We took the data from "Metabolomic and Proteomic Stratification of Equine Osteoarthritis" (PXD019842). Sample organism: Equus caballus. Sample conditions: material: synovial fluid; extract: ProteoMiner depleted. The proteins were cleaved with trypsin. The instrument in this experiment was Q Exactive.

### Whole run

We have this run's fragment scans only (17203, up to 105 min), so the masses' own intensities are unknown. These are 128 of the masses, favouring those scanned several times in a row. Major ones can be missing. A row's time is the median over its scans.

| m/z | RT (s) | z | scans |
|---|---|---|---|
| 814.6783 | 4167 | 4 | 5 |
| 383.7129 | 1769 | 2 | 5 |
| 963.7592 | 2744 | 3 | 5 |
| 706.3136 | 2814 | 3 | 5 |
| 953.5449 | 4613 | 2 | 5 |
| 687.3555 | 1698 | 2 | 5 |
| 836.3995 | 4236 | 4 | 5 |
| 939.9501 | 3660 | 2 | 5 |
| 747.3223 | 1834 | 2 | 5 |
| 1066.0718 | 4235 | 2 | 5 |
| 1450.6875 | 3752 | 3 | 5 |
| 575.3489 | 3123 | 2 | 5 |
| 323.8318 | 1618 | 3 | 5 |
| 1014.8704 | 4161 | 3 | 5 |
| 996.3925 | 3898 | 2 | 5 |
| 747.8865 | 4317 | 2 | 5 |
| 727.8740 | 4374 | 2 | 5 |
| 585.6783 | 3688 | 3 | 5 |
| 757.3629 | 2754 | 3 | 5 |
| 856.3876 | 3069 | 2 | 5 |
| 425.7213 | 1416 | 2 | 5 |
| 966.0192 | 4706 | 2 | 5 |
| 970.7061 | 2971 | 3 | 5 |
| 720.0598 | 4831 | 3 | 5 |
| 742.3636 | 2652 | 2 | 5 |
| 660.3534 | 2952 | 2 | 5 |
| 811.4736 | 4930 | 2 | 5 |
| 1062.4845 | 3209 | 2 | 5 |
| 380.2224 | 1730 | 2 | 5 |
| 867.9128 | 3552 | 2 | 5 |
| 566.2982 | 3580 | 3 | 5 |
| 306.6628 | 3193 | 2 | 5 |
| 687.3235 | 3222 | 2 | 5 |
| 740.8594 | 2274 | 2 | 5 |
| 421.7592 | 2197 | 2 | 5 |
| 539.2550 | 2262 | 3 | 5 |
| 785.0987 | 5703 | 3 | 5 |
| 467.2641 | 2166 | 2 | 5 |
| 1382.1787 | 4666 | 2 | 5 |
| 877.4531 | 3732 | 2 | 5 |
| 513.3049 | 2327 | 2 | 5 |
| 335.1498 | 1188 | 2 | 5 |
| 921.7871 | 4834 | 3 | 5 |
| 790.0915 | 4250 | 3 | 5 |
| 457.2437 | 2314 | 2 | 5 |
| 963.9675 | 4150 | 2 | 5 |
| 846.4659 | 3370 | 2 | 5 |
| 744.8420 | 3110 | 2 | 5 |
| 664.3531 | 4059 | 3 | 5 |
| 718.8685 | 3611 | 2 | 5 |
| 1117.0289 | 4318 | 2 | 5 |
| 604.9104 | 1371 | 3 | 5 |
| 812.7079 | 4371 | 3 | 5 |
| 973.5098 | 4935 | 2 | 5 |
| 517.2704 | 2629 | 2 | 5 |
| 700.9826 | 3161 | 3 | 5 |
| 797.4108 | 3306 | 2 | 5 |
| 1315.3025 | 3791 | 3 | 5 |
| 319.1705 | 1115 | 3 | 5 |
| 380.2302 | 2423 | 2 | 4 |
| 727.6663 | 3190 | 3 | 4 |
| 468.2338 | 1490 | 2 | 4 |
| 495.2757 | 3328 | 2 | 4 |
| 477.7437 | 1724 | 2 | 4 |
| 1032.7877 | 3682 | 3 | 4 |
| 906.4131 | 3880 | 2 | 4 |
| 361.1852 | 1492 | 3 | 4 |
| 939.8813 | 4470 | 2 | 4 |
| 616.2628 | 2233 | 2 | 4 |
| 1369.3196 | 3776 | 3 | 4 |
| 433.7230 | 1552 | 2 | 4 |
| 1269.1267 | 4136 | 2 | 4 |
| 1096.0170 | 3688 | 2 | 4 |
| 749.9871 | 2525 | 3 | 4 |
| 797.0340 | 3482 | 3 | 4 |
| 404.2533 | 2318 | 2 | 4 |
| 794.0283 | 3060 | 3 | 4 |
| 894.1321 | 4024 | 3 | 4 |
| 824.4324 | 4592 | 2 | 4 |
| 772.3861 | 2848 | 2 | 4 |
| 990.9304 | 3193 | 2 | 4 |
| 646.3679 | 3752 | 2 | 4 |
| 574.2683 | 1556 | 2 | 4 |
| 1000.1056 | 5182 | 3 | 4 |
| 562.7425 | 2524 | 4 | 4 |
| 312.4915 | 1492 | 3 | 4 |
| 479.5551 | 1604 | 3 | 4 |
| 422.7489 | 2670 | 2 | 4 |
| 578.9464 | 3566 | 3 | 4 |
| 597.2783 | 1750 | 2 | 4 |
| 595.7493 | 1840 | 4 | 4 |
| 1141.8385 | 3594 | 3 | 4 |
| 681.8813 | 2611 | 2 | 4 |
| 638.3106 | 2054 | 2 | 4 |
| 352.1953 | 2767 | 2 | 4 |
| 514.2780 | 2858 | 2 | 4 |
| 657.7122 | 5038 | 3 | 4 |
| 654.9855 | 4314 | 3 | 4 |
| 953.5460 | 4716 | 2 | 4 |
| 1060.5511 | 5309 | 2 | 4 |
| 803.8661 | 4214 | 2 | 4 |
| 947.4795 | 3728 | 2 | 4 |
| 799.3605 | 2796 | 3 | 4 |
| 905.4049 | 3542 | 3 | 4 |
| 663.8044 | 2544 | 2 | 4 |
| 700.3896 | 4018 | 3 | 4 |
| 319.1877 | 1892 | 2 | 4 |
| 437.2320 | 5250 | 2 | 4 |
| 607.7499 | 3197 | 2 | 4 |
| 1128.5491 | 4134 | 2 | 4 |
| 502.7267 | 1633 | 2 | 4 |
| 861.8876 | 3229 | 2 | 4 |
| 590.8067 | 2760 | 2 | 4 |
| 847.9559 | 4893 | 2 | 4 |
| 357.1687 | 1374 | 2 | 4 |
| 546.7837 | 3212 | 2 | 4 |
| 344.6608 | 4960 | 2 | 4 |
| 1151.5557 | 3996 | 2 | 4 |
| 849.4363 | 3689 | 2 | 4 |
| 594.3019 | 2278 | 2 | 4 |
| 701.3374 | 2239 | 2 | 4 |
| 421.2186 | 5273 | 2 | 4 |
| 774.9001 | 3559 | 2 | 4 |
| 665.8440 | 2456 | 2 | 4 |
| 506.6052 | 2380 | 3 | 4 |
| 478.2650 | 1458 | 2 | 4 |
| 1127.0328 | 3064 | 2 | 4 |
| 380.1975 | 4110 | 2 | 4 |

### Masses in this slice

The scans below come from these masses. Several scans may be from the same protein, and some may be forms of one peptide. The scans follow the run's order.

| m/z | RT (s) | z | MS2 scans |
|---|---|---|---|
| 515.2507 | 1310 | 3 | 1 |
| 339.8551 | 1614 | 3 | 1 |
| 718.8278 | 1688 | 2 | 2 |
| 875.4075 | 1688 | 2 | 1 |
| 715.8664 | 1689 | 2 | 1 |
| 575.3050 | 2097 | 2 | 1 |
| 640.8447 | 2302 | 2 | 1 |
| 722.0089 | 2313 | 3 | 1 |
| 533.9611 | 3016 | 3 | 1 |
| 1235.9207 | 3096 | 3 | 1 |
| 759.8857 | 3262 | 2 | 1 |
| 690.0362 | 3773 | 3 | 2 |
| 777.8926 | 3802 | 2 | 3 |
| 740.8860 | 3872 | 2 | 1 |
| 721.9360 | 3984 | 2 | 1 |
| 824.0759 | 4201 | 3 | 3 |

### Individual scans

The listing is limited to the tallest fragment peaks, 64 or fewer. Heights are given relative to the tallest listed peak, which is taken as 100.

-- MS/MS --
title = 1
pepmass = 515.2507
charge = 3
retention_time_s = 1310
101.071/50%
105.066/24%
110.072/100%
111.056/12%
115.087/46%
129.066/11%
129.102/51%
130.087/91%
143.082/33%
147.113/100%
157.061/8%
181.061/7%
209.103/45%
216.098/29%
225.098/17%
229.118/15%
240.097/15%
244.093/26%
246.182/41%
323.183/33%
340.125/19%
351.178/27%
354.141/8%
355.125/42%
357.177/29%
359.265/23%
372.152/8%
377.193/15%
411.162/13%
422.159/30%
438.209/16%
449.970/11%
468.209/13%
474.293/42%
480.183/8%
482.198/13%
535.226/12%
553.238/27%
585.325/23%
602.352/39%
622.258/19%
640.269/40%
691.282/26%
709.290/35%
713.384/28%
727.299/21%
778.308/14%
Sequence: AAAHSDSSSQQDLVK (prob. 99%)
From: Fatty acid synthase (FASN, F7DDN1)
Ions assigned: 101.071 [immonium Q] | 110.072 [immonium H] | 115.087 [a(2)+] | 129.102 [y(1)-H2O+] | 130.087 [y(1)-NH3+] | 143.082 [b(2)+] | 147.113 [y(1)+] | 209.103 [AH internal] | 216.098 [SQ internal] | 225.098 [HS internal] | 229.118 [DL internal] | 244.093 [QD internal] | 246.182 [y(2)+] | 323.183 [a(4)+] | 340.125 [HSD internal] | 351.178 [b(4)+] | 357.177 [QDL internal] | 359.265 [y(3)+] | 372.152 [QQD internal] | 411.162 [AHSD internal] | 438.209 [b(5)+] | 474.293 [y(4)+] | 535.226 [b(6)-H2O+] | 553.238 [b(6)+] | 585.325 [y(5)-NH3+] | 602.352 [y(5)+] | 622.258 [b(7)-H2O+] | 640.269 [b(7)+] | 709.290 [b(8)-H2O+] | 713.384 [y(6)-NH3+] | 727.299 [b(8)+]

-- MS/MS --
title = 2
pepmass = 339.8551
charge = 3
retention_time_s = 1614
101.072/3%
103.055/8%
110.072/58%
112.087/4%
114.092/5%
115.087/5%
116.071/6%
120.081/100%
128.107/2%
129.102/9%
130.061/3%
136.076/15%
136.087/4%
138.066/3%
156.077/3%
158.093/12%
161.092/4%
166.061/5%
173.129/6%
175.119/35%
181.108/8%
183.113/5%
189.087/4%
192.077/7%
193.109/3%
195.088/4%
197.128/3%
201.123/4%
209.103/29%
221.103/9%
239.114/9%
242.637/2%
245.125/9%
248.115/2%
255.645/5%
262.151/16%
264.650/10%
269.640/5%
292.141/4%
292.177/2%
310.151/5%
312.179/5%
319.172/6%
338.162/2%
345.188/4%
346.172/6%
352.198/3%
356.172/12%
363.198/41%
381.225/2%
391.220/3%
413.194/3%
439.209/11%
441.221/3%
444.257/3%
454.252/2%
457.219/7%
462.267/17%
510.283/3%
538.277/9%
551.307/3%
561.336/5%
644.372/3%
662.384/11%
Sequence: FAHTVVTSR (prob. 99%)
From: Inter-alpha-trypsin inhibitor heavy chain 4 (ITIH4, A0A3Q2H3F6)
Ions assigned: 110.072 [immonium H] | 112.087 [immonium R-NH3] | 120.081 [immonium F] | 158.093 [y(1)-NH3+] | 161.092 [TS-CO internal] | 173.129 [TV-CO internal] | 175.119 [y(1)+] | 181.108 [AH-CO internal] | 183.113 [TV-H2O internal] | 189.087 [TS internal] | 201.123 [TV internal] | 209.103 [AH internal] | 221.103 [HT-H2O internal] | 239.114 [HT internal] | 245.125 [y(2)-NH3+] | 262.151 [y(2)+] | 269.640 [b(5)-H2O++] | 292.141 [AHT-H2O internal] | 310.151 [AHT internal] | 338.162 [b(3)-H2O+] | 345.188 [y(3)-H2O+] | 346.172 [y(3)-NH3+] | 356.172 [b(3)+] | 363.198 [y(3)+] | 391.220 [y(7)-H2O++] | 439.209 [b(4)-H2O+] | 444.257 [y(4)-H2O+] | 457.219 [b(4)+] | 462.267 [y(4)+] | 538.277 [b(5)-H2O+] | 561.336 [y(5)+] | 644.372 [y(6)-H2O+] | 662.384 [y(6)+]

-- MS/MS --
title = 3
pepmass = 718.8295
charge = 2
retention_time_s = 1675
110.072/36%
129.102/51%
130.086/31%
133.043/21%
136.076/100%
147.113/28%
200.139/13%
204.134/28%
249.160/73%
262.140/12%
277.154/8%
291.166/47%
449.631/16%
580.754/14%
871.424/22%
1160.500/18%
Sequence: YIC[Carbamidomethyl]EHQDSISGK (prob. 90%)
From: Albumin (ALB, P35747)
Ions assigned: 110.072 [immonium H] | 129.102 [y(1)-H2O+] | 130.086 [y(1)-NH3+] | 133.043 [immonium C(cam)] | 136.076 [immonium Y] | 147.113 [y(1)+] | 204.134 [y(2)+] | 249.160 [a(2)+] | 277.154 [b(2)+] | 291.166 [y(3)+] | 580.754 [y(10)++] | 871.424 [y(8)+] | 1160.500 [y(10)+]

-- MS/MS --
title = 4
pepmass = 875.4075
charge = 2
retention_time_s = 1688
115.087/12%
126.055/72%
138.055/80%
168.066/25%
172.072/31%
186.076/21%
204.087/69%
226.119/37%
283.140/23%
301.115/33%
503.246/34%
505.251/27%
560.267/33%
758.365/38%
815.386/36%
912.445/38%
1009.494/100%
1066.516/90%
Sequence: NGETGPQGPPGPTGPSGDK (prob. 99%)
From: Collagen type III alpha 1 chain (COL3A1, A0A9L0T3T3)
Ions assigned: 172.072 [b(2)+] | 226.119 [PQ internal] | 283.140 [GPQ internal] | 301.115 [b(3)+] | 503.246 [y(5)+] | 505.251 [y(11)++] | 560.267 [y(6)+] | 758.365 [y(8)+] | 815.386 [y(9)+] | 912.445 [y(10)+] | 1009.494 [y(11)+] | 1066.516 [y(12)+]

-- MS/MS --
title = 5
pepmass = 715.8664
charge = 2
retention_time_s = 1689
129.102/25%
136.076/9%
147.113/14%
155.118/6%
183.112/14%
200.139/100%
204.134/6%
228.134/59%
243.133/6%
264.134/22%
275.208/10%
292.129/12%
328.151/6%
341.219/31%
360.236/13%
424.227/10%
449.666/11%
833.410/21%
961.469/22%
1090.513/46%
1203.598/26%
Sequence: NLIEQTNE[Carbamidomethyl]ERK (prob. 35%); or NLIEQTNEE[Carbamidomethyl]RK (prob. 35%)
The doubt is over which residue is modified.
From: Clusterin (CLU, Q29482), if the peptide is right
Ions assigned (first sequence): 129.102 [y(1)-H2O+] | 147.113 [y(1)+] | 200.139 [a(2)+] | 228.134 [b(2)+] | 243.133 [IE internal] | 341.219 [b(3)+] | 833.410 [y(6)+] | 961.469 [y(7)+] | 1090.513 [y(8)+] | 1203.598 [y(9)+]

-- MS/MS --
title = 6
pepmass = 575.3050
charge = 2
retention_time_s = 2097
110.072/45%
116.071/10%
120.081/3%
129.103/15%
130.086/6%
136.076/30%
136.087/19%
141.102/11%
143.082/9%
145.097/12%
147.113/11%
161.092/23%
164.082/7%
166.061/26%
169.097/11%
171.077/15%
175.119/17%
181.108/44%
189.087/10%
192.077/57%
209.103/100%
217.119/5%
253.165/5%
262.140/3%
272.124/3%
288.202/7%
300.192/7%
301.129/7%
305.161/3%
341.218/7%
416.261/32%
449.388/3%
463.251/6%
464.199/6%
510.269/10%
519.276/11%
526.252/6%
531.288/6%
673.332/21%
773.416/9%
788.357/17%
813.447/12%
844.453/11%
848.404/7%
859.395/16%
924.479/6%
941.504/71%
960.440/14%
Sequence: AHPALEDLRQ (prob. 99%)
From: Apolipoprotein A-I (APOA1, A0A9L0RR06)
Ions assigned: 110.072 [immonium H] | 141.102 [PA-CO internal] | 169.097 [PA internal] | 181.108 [a(2)+] | 209.103 [b(2)+] | 416.261 [y(3)+] | 526.252 [PALED internal] | 531.288 [y(4)+] | 773.416 [y(6)+] | 844.453 [y(7)+] | 924.479 [y(8)-NH3+] | 941.504 [y(8)+]

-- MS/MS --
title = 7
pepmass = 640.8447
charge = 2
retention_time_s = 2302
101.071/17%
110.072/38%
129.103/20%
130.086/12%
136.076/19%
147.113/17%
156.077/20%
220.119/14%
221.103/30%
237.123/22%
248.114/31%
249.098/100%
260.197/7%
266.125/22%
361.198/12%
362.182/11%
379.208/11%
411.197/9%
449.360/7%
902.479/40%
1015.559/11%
Sequence: QHLPGQQMTLK (prob. 90%)
From: Complement C3 (C3, A0A9L0RG95)
Ions assigned: 101.071 [a(1)+] | 110.072 [immonium H] | 129.103 [y(1)-H2O+] | 130.086 [y(1)-NH3+] | 147.113 [y(1)+] | 248.114 [b(2)-H2O+] | 249.098 [b(2)-NH3+] | 260.197 [y(2)+] | 266.125 [b(2)+] | 361.198 [b(3)-H2O+] | 362.182 [b(3)-NH3+] | 379.208 [b(3)+] | 411.197 [PGQQ internal] | 902.479 [y(8)+] | 1015.559 [y(9)+]

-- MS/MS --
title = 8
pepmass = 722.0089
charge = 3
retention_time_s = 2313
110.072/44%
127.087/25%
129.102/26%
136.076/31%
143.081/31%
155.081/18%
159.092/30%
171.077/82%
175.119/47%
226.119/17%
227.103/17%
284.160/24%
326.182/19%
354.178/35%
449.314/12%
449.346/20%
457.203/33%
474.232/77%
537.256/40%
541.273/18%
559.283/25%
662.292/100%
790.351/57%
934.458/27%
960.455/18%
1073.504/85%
Sequence: GPAGAP[Oxidation]GPP[Oxidation]GAAGTP[Oxidation]GLQGMP[Oxidation]GER (prob. 35%)
From: Collagen type III alpha 1 chain (COL3A1, A0A9L0T3T3), if the peptide is right
Ions assigned: 127.087 [a(2)+] | 143.081 [AA internal] | 155.081 [b(2)+] | 171.077 [P[Oxidation]G internal] | 175.119 [y(1)+] | 226.119 [b(3)+] | 284.160 [P[Oxidation]GL internal] | 326.182 [a(5)+] | 354.178 [b(5)+] | 457.203 [y(4)-NH3+] | 474.232 [y(4)+] | 537.256 [y(10)++] | 662.292 [y(6)+] | 790.351 [y(7)+] | 960.455 [y(9)+] | 1073.504 [y(10)+]

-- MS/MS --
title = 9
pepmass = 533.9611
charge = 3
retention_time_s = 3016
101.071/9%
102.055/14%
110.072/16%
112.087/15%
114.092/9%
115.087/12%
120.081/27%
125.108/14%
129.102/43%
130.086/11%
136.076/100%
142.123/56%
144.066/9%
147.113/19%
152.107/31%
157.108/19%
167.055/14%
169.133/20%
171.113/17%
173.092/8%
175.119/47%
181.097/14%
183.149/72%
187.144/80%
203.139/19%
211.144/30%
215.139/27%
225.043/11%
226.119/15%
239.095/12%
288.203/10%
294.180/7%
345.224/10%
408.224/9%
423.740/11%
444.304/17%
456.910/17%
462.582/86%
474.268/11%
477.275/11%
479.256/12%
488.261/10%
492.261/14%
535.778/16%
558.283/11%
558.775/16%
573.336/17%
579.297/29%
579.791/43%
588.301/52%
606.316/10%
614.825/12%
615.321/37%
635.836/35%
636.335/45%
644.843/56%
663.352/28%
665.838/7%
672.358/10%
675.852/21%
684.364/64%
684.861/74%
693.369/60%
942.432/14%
Sequence: LTPLAEEMRDRLR (prob. 99%)
From: Apolipoprotein A-I (APOA1, A0A9L0RR06)
Ions assigned: 102.055 [immonium E] | 112.087 [immonium R-NH3] | 157.108 [y(1)-H2O+] | 175.119 [y(1)+] | 183.149 [PL-CO internal] | 187.144 [a(2)+] | 211.144 [PL internal] | 215.139 [b(2)+] | 288.203 [y(2)+] | 294.180 [b(3)-H2O+] | 423.740 [y(6)++] | 444.304 [y(3)+] | 462.582 [y(11)+++] | 479.256 [y(7)-H2O++] | 488.261 [y(7)++] | 579.297 [y(9)-H2O++] | 579.791 [y(9)-NH3++] | 588.301 [y(9)++] | 635.836 [y(10)-H2O++] | 636.335 [y(10)-NH3++] | 644.843 [y(10)++] | 684.364 [y(11)-H2O++] | 684.861 [y(11)-NH3++] | 693.369 [y(11)++]

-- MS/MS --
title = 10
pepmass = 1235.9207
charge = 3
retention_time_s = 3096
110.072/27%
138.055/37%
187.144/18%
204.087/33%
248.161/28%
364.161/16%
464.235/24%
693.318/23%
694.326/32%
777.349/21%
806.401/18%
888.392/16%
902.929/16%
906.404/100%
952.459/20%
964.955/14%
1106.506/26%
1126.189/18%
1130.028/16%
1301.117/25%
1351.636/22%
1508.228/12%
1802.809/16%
Sequence: TLDPEHLGQN[Deamidated]GVQREEVPAADLSDQVPDTESETK (prob. 85%)
From: Complement C3 (C3, A0A9L0RG95)
Ions assigned: 110.072 [immonium H] | 187.144 [a(2)+] | 248.161 [y(2)+] | 364.161 [PEH internal] | 464.235 [y(4)+] | 693.318 [b(6)+] | 694.326 [y(6)+] | 806.401 [b(7)+] | 888.392 [y(8)-H2O+] | 902.929 [b(16)++] | 906.404 [y(8)+] | 952.459 [b(17)++] | 1106.506 [b(10)+] | 1126.189 [y(31)+++] | 1802.809 [y(17)+]

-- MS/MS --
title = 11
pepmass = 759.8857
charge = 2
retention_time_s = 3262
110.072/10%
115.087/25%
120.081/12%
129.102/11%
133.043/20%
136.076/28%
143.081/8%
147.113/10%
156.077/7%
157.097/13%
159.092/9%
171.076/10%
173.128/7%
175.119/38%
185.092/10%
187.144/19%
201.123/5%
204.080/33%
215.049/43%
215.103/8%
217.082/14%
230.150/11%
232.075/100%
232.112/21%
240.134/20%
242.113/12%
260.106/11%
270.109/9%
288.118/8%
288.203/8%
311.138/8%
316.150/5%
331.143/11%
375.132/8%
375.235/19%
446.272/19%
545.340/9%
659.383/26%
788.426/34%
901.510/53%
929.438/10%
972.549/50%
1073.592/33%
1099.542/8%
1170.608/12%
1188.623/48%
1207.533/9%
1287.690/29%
Sequence: AC[Carbamidomethyl]VDTALENVASLR (prob. 99%)
From: Fatty acid synthase (FASN, F7DDN1)
Ions assigned: 133.043 [immonium C(cam)] | 173.128 [SL-CO internal] | 175.119 [y(1)+] | 201.123 [SL internal] | 204.080 [a(2)+] | 215.103 [VD internal] | 217.082 [DT internal] | 232.075 [b(2)+] | 232.112 [C[Carbamidomethyl]V-CO internal] | 260.106 [C[Carbamidomethyl]V internal] | 270.109 [DTA-H2O internal] | 288.118 [DTA internal] | 288.203 [y(2)+] | 316.150 [VDT internal] | 331.143 [b(3)+] | 375.132 [C[Carbamidomethyl]VD internal] | 375.235 [y(3)+] | 446.272 [y(4)+] | 545.340 [y(5)+] | 659.383 [y(6)+] | 788.426 [y(7)+] | 901.510 [y(8)+] | 972.549 [y(9)+] | 1073.592 [y(10)+] | 1170.608 [y(11)-H2O+] | 1188.623 [y(11)+] | 1287.690 [y(12)+]

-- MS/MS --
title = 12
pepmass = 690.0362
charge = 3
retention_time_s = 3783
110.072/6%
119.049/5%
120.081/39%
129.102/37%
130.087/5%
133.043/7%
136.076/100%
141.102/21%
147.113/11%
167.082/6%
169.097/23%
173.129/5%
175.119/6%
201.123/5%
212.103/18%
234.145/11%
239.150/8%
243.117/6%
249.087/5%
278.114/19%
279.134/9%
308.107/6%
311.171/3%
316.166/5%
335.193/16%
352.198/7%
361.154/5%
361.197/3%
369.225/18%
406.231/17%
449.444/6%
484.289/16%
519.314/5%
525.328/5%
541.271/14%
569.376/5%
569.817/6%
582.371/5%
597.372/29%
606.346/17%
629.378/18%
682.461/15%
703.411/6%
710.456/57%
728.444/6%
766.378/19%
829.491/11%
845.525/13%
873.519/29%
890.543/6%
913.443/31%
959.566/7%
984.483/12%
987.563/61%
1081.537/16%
Sequence: VRVELLYNPAFC[Carbamidomethyl]SLATSK (prob. 99%)
From: Complement C3 (C3, A0A9L0RG95)
Ions assigned: 120.081 [b(2)-NH3++] | 129.102 [y(1)-H2O+] | 130.087 [y(1)-NH3+] | 133.043 [immonium C(cam)] | 136.076 [immonium Y] | 141.102 [PA-CO internal] | 147.113 [y(1)+] | 169.097 [PA internal] | 173.129 [SL-CO internal] | 201.123 [SL internal] | 212.103 [NP internal] | 234.145 [y(2)+] | 239.150 [b(2)-NH3+] | 278.114 [YN internal] | 308.107 [FC[Carbamidomethyl] internal] | 316.166 [PAF internal] | 335.193 [y(3)+] | 361.154 [C[Carbamidomethyl]SL internal] | 406.231 [y(4)+] | 484.289 [b(4)+] | 519.314 [y(5)+] | 541.271 [y(10)++] | 569.376 [a(5)+] | 569.817 [b(10)-NH3++] | 597.372 [b(5)+] | 606.346 [y(6)+] | 682.461 [a(6)+] | 710.456 [b(6)+] | 766.378 [y(7)+] | 845.525 [a(7)+] | 873.519 [b(7)+] | 913.443 [y(8)+] | 959.566 [a(8)+] | 984.483 [y(9)+] | 987.563 [b(8)+] | 1081.537 [y(10)+]

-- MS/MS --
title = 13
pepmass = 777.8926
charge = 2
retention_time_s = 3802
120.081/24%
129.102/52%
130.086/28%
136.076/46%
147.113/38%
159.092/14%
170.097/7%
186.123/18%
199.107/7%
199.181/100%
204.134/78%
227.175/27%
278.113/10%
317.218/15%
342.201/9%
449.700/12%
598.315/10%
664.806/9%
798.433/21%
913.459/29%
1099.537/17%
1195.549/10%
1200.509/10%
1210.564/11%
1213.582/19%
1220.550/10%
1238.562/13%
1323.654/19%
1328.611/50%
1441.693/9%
Sequence: unknown

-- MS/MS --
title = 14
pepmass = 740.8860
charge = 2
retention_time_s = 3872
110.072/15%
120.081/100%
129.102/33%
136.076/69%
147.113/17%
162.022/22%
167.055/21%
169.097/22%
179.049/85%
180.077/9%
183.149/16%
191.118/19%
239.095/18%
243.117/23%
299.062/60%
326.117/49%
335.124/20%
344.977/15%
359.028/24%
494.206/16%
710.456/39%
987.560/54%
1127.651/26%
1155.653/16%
Relative to scan 12, this peptide measures about 587.33 Da lighter. Recurring here: scan 12's b(6)+ and b(8)+. Moved by the same mass: scan 12's y(7)+ to 179.049 (y(1)+ here), y(8)+ to 326.117 (y(2)+ here), y(10)+ to 494.206 (y(4)+ here).
Sequence: VRVELLYNPAFC[Carbamidomethyl] (prob. 90%)
From: Complement C3 (C3, A0A9L0RG95)
Ions assigned: 120.081 [immonium F] | 136.076 [immonium Y] | 169.097 [PA internal] | 179.049 [y(1)+] | 326.117 [y(2)+] | 494.206 [y(4)+] | 710.456 [b(6)+] | 987.560 [b(8)+] | 1127.651 [a(10)+] | 1155.653 [b(10)+]

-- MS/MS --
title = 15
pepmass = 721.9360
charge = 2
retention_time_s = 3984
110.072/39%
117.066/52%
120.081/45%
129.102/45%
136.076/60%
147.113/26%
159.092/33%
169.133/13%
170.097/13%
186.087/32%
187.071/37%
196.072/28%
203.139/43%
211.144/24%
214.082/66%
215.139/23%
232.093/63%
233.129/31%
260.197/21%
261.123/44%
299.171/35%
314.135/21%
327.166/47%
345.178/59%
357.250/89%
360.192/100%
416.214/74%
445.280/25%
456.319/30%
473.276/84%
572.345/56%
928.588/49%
Sequence: [Carbamidomethyl]-SSLAVPYVIVPLK (prob. 75%)
From: Complement C3 (C3, A0A9L0RG95), if the peptide is right
Ions assigned: 117.066 [a(1)+] | 129.102 [y(1)-H2O+] | 136.076 [immonium Y] | 147.113 [y(1)+] | 211.144 [PL internal] | 214.082 [b(2)-H2O+] | 232.093 [b(2)+] | 233.129 [PY-CO internal] | 260.197 [y(2)+] | 261.123 [PY internal] | 327.166 [b(3)-H2O+] | 345.178 [b(3)+] | 357.250 [y(3)+] | 360.192 [VPY internal] | 416.214 [b(4)+] | 456.319 [y(4)+] | 473.276 [PYVI internal] | 572.345 [PYVIV internal] | 928.588 [y(8)+]

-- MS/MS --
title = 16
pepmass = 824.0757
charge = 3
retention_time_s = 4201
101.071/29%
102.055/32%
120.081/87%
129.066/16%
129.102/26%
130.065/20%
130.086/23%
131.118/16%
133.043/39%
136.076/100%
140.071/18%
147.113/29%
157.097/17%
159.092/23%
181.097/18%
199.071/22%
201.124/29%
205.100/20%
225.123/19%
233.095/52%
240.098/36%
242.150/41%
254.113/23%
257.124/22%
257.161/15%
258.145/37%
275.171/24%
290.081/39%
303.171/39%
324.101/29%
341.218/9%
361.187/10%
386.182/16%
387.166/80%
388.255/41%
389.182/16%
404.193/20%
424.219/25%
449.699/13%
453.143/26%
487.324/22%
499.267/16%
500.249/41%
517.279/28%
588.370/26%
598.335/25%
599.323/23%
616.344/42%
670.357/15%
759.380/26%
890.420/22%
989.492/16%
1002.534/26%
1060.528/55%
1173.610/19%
Sequence: QQFLVYC[Carbamidomethyl]EIDATGNGWTVLQK (prob. 99%)
From: Fibrinogen gamma chain (FGG, F6W2Y1)
Ions assigned: 101.071 [a(1)+] | 102.055 [immonium E] | 120.081 [immonium F] | 129.102 [y(1)-H2O+] | 130.086 [y(1)-NH3+] | 133.043 [immonium C(cam)] | 136.076 [immonium Y] | 147.113 [y(1)+] | 159.092 [immonium W] | 201.124 [TV internal] | 240.098 [b(2)-NH3+] | 242.150 [LQ internal] | 257.124 [b(2)+] | 257.161 [y(2)-H2O+] | 258.145 [y(2)-NH3+] | 275.171 [y(2)+] | 290.081 [C[Carbamidomethyl]E internal] | 324.101 [YC[Carbamidomethyl] internal] | 341.218 [VLQ internal] | 386.182 [b(3)-H2O+] | 387.166 [b(3)-NH3+] | 388.255 [y(3)+] | 404.193 [b(3)+] | 453.143 [YC[Carbamidomethyl]E internal] | 487.324 [y(4)+] | 499.267 [b(4)-H2O+] | 500.249 [b(4)-NH3+] | 517.279 [b(4)+] | 588.370 [y(5)+] | 598.335 [b(5)-H2O+] | 599.323 [b(5)-NH3+] | 616.344 [b(5)+] | 1002.534 [y(9)+]

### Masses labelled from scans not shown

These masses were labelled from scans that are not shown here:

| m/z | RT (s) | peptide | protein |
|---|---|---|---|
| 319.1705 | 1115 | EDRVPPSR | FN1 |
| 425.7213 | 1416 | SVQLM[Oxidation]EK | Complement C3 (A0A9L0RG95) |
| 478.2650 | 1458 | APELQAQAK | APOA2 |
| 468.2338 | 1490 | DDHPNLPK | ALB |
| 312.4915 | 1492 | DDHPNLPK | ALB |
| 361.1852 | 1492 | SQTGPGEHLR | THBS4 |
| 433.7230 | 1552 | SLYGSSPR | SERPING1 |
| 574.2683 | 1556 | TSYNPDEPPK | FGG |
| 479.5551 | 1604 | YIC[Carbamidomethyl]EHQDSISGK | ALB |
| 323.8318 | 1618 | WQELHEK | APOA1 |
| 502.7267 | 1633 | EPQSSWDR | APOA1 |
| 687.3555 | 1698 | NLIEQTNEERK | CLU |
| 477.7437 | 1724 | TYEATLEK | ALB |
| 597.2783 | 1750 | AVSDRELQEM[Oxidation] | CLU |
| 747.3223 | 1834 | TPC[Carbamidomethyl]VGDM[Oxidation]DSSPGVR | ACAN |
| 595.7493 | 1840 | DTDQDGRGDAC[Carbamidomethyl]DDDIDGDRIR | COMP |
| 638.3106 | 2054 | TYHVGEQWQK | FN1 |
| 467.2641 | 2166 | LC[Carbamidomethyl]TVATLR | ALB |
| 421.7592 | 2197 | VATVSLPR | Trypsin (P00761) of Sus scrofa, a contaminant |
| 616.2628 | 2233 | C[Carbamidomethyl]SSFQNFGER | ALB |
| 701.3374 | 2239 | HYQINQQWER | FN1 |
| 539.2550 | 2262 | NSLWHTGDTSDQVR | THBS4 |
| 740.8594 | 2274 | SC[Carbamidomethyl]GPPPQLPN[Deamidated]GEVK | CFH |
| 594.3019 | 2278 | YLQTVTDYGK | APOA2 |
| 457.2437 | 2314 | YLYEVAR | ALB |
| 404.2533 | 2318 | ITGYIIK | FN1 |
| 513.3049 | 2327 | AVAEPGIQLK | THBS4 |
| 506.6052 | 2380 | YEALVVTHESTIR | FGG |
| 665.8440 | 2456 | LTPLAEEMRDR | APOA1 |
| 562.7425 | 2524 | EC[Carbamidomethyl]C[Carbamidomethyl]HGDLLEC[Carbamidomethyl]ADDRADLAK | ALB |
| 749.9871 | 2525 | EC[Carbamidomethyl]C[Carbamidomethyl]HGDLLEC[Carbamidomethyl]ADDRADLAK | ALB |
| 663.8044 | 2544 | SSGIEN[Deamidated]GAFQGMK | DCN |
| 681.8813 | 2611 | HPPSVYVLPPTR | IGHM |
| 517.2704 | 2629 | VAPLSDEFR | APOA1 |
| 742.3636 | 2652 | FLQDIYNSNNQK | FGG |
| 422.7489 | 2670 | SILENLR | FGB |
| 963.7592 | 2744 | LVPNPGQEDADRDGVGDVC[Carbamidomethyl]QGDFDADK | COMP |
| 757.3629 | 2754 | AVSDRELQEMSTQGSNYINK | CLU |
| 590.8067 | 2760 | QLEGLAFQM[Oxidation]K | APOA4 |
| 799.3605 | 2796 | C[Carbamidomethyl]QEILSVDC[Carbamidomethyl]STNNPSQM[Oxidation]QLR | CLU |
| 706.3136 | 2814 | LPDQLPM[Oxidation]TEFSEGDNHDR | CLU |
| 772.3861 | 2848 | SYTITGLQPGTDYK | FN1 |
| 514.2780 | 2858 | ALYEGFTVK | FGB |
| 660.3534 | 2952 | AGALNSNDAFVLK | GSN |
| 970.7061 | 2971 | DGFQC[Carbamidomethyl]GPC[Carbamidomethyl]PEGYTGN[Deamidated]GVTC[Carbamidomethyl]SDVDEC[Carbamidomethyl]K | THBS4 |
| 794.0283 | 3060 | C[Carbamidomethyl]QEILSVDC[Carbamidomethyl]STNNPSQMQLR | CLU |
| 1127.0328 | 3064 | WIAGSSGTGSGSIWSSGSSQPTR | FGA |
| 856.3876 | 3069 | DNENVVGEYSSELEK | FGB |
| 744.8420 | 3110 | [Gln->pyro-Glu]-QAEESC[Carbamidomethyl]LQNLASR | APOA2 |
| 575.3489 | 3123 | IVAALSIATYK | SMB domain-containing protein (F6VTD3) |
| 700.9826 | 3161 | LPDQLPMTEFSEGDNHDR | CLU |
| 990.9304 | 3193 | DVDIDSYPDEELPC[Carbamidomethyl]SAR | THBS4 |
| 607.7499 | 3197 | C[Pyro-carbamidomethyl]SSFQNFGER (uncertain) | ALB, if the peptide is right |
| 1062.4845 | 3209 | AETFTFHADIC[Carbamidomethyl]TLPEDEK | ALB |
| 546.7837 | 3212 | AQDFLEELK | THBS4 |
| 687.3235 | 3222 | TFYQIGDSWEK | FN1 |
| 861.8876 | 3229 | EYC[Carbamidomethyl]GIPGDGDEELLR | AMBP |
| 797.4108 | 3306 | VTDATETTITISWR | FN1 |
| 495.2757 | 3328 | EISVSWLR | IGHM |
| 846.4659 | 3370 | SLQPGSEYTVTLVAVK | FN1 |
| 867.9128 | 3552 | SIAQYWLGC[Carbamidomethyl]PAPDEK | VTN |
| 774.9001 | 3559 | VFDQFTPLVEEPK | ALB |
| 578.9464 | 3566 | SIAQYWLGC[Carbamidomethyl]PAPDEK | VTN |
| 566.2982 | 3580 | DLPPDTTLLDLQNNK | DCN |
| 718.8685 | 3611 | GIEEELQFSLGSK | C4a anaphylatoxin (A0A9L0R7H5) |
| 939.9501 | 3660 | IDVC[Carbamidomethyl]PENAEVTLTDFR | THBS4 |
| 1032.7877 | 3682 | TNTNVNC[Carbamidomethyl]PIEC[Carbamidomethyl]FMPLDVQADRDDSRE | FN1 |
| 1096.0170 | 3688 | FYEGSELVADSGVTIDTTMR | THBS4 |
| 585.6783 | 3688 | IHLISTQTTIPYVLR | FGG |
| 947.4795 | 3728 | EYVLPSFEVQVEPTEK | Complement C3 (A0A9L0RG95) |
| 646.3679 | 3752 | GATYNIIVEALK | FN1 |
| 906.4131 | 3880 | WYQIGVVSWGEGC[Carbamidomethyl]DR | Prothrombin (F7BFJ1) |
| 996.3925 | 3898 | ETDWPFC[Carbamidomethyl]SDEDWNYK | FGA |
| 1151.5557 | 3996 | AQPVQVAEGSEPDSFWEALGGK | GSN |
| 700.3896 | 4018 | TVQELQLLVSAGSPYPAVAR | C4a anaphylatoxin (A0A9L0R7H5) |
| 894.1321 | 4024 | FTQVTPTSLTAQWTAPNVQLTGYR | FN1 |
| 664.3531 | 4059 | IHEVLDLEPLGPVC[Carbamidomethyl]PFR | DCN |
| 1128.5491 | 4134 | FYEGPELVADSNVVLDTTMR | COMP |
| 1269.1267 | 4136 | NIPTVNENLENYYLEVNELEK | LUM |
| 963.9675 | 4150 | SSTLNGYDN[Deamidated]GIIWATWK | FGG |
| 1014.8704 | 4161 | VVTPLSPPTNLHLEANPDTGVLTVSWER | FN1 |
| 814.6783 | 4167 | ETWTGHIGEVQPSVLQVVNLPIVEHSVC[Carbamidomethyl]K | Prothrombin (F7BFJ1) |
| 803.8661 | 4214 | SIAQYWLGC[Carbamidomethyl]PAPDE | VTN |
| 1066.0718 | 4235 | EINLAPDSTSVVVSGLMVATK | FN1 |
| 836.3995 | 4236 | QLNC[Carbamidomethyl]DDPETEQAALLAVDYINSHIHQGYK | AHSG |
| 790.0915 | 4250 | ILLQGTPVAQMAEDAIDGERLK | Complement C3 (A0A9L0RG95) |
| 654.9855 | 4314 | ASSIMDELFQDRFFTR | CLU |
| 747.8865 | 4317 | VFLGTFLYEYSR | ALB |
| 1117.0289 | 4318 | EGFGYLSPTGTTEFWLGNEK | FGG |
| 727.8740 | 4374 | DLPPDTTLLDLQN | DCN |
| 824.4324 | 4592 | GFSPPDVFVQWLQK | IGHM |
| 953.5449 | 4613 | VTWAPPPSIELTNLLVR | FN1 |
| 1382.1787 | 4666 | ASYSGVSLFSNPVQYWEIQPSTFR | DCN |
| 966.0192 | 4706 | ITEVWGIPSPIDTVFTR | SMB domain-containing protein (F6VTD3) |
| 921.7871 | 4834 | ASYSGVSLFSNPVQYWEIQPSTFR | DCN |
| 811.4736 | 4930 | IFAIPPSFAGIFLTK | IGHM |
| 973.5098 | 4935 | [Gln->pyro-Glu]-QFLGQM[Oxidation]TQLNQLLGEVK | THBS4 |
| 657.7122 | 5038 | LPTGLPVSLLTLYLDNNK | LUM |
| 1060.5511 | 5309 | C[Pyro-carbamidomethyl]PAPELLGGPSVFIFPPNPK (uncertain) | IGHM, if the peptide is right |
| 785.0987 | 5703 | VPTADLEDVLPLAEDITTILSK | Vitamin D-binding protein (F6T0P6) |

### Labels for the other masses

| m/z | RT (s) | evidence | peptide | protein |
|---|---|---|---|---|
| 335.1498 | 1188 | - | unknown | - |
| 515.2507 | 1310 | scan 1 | AAAHSDSSSQQDLVK | FASN |
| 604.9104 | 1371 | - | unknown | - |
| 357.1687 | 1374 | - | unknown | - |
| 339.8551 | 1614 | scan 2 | FAHTVVTSR | ITIH4 |
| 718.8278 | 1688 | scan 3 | YIC[Carbamidomethyl]EHQDSISGK | ALB |
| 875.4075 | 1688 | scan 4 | NGETGPQGPPGPTGPSGDK | COL3A1 |
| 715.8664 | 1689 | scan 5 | NLIEQTNE[Carbamidomethyl]ERK (only a guess) | CLU, if the peptide is right |
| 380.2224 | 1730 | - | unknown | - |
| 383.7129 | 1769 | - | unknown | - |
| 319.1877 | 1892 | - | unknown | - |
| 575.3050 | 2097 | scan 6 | AHPALEDLRQ | APOA1 |
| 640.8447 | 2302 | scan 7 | QHLPGQQMTLK | Complement C3 (A0A9L0RG95) |
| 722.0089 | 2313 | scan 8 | GPAGAP[Oxidation]GPP[Oxidation]GAAGTP[Oxidation]GLQGMP[Oxidation]GER (only a guess) | COL3A1, if the peptide is right |
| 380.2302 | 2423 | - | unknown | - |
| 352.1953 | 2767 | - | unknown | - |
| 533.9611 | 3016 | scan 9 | LTPLAEEMRDRLR | APOA1 |
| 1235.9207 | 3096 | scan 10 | TLDPEHLGQN[Deamidated]GVQREEVPAADLSDQVPDTESETK | Complement C3 (A0A9L0RG95) |
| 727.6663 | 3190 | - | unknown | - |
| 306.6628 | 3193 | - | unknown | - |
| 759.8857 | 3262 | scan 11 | AC[Carbamidomethyl]VDTALENVASLR | FASN |
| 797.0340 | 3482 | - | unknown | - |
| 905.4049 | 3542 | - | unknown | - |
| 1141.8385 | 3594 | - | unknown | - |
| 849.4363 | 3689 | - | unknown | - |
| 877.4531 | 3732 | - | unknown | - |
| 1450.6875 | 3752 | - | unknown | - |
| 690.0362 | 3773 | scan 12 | VRVELLYNPAFC[Carbamidomethyl]SLATSK | Complement C3 (A0A9L0RG95) |
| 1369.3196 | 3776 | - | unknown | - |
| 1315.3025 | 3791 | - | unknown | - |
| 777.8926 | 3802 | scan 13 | unknown | - |
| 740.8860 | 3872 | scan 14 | VRVELLYNPAFC[Carbamidomethyl] | Complement C3 (A0A9L0RG95) |
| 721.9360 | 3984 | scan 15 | [Carbamidomethyl]-SSLAVPYVIVPLK (uncertain) | Complement C3 (A0A9L0RG95), if the peptide is right |
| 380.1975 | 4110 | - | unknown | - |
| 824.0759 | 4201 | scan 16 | QQFLVYC[Carbamidomethyl]EIDATGNGWTVLQK | FGG |
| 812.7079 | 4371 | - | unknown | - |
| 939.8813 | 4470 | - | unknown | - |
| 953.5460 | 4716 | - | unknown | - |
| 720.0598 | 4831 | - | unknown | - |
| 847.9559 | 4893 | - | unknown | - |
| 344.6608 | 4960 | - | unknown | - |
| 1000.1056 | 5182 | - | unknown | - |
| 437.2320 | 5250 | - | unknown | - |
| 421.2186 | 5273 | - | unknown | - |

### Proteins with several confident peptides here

- Scans 1 and 11: 2 peptides of Fatty acid synthase (FASN, F7DDN1). These scans cover residues 1308-1321 and 2198-2212 of its 2594 residues.
- Scans 6 and 9: 2 peptides of Apolipoprotein A-I (APOA1, A0A9L0RR06). These scans cover residues 149-161 and 215-224 of its 251 residues.
- Scans 7, 10, 12 and 14: 4 peptides of Complement C3 (C3, A0A9L0RG95). These scans cover residues 646-656, 935-952 and 1019-1052 of its 1736 residues. Scan 15 may belong here too.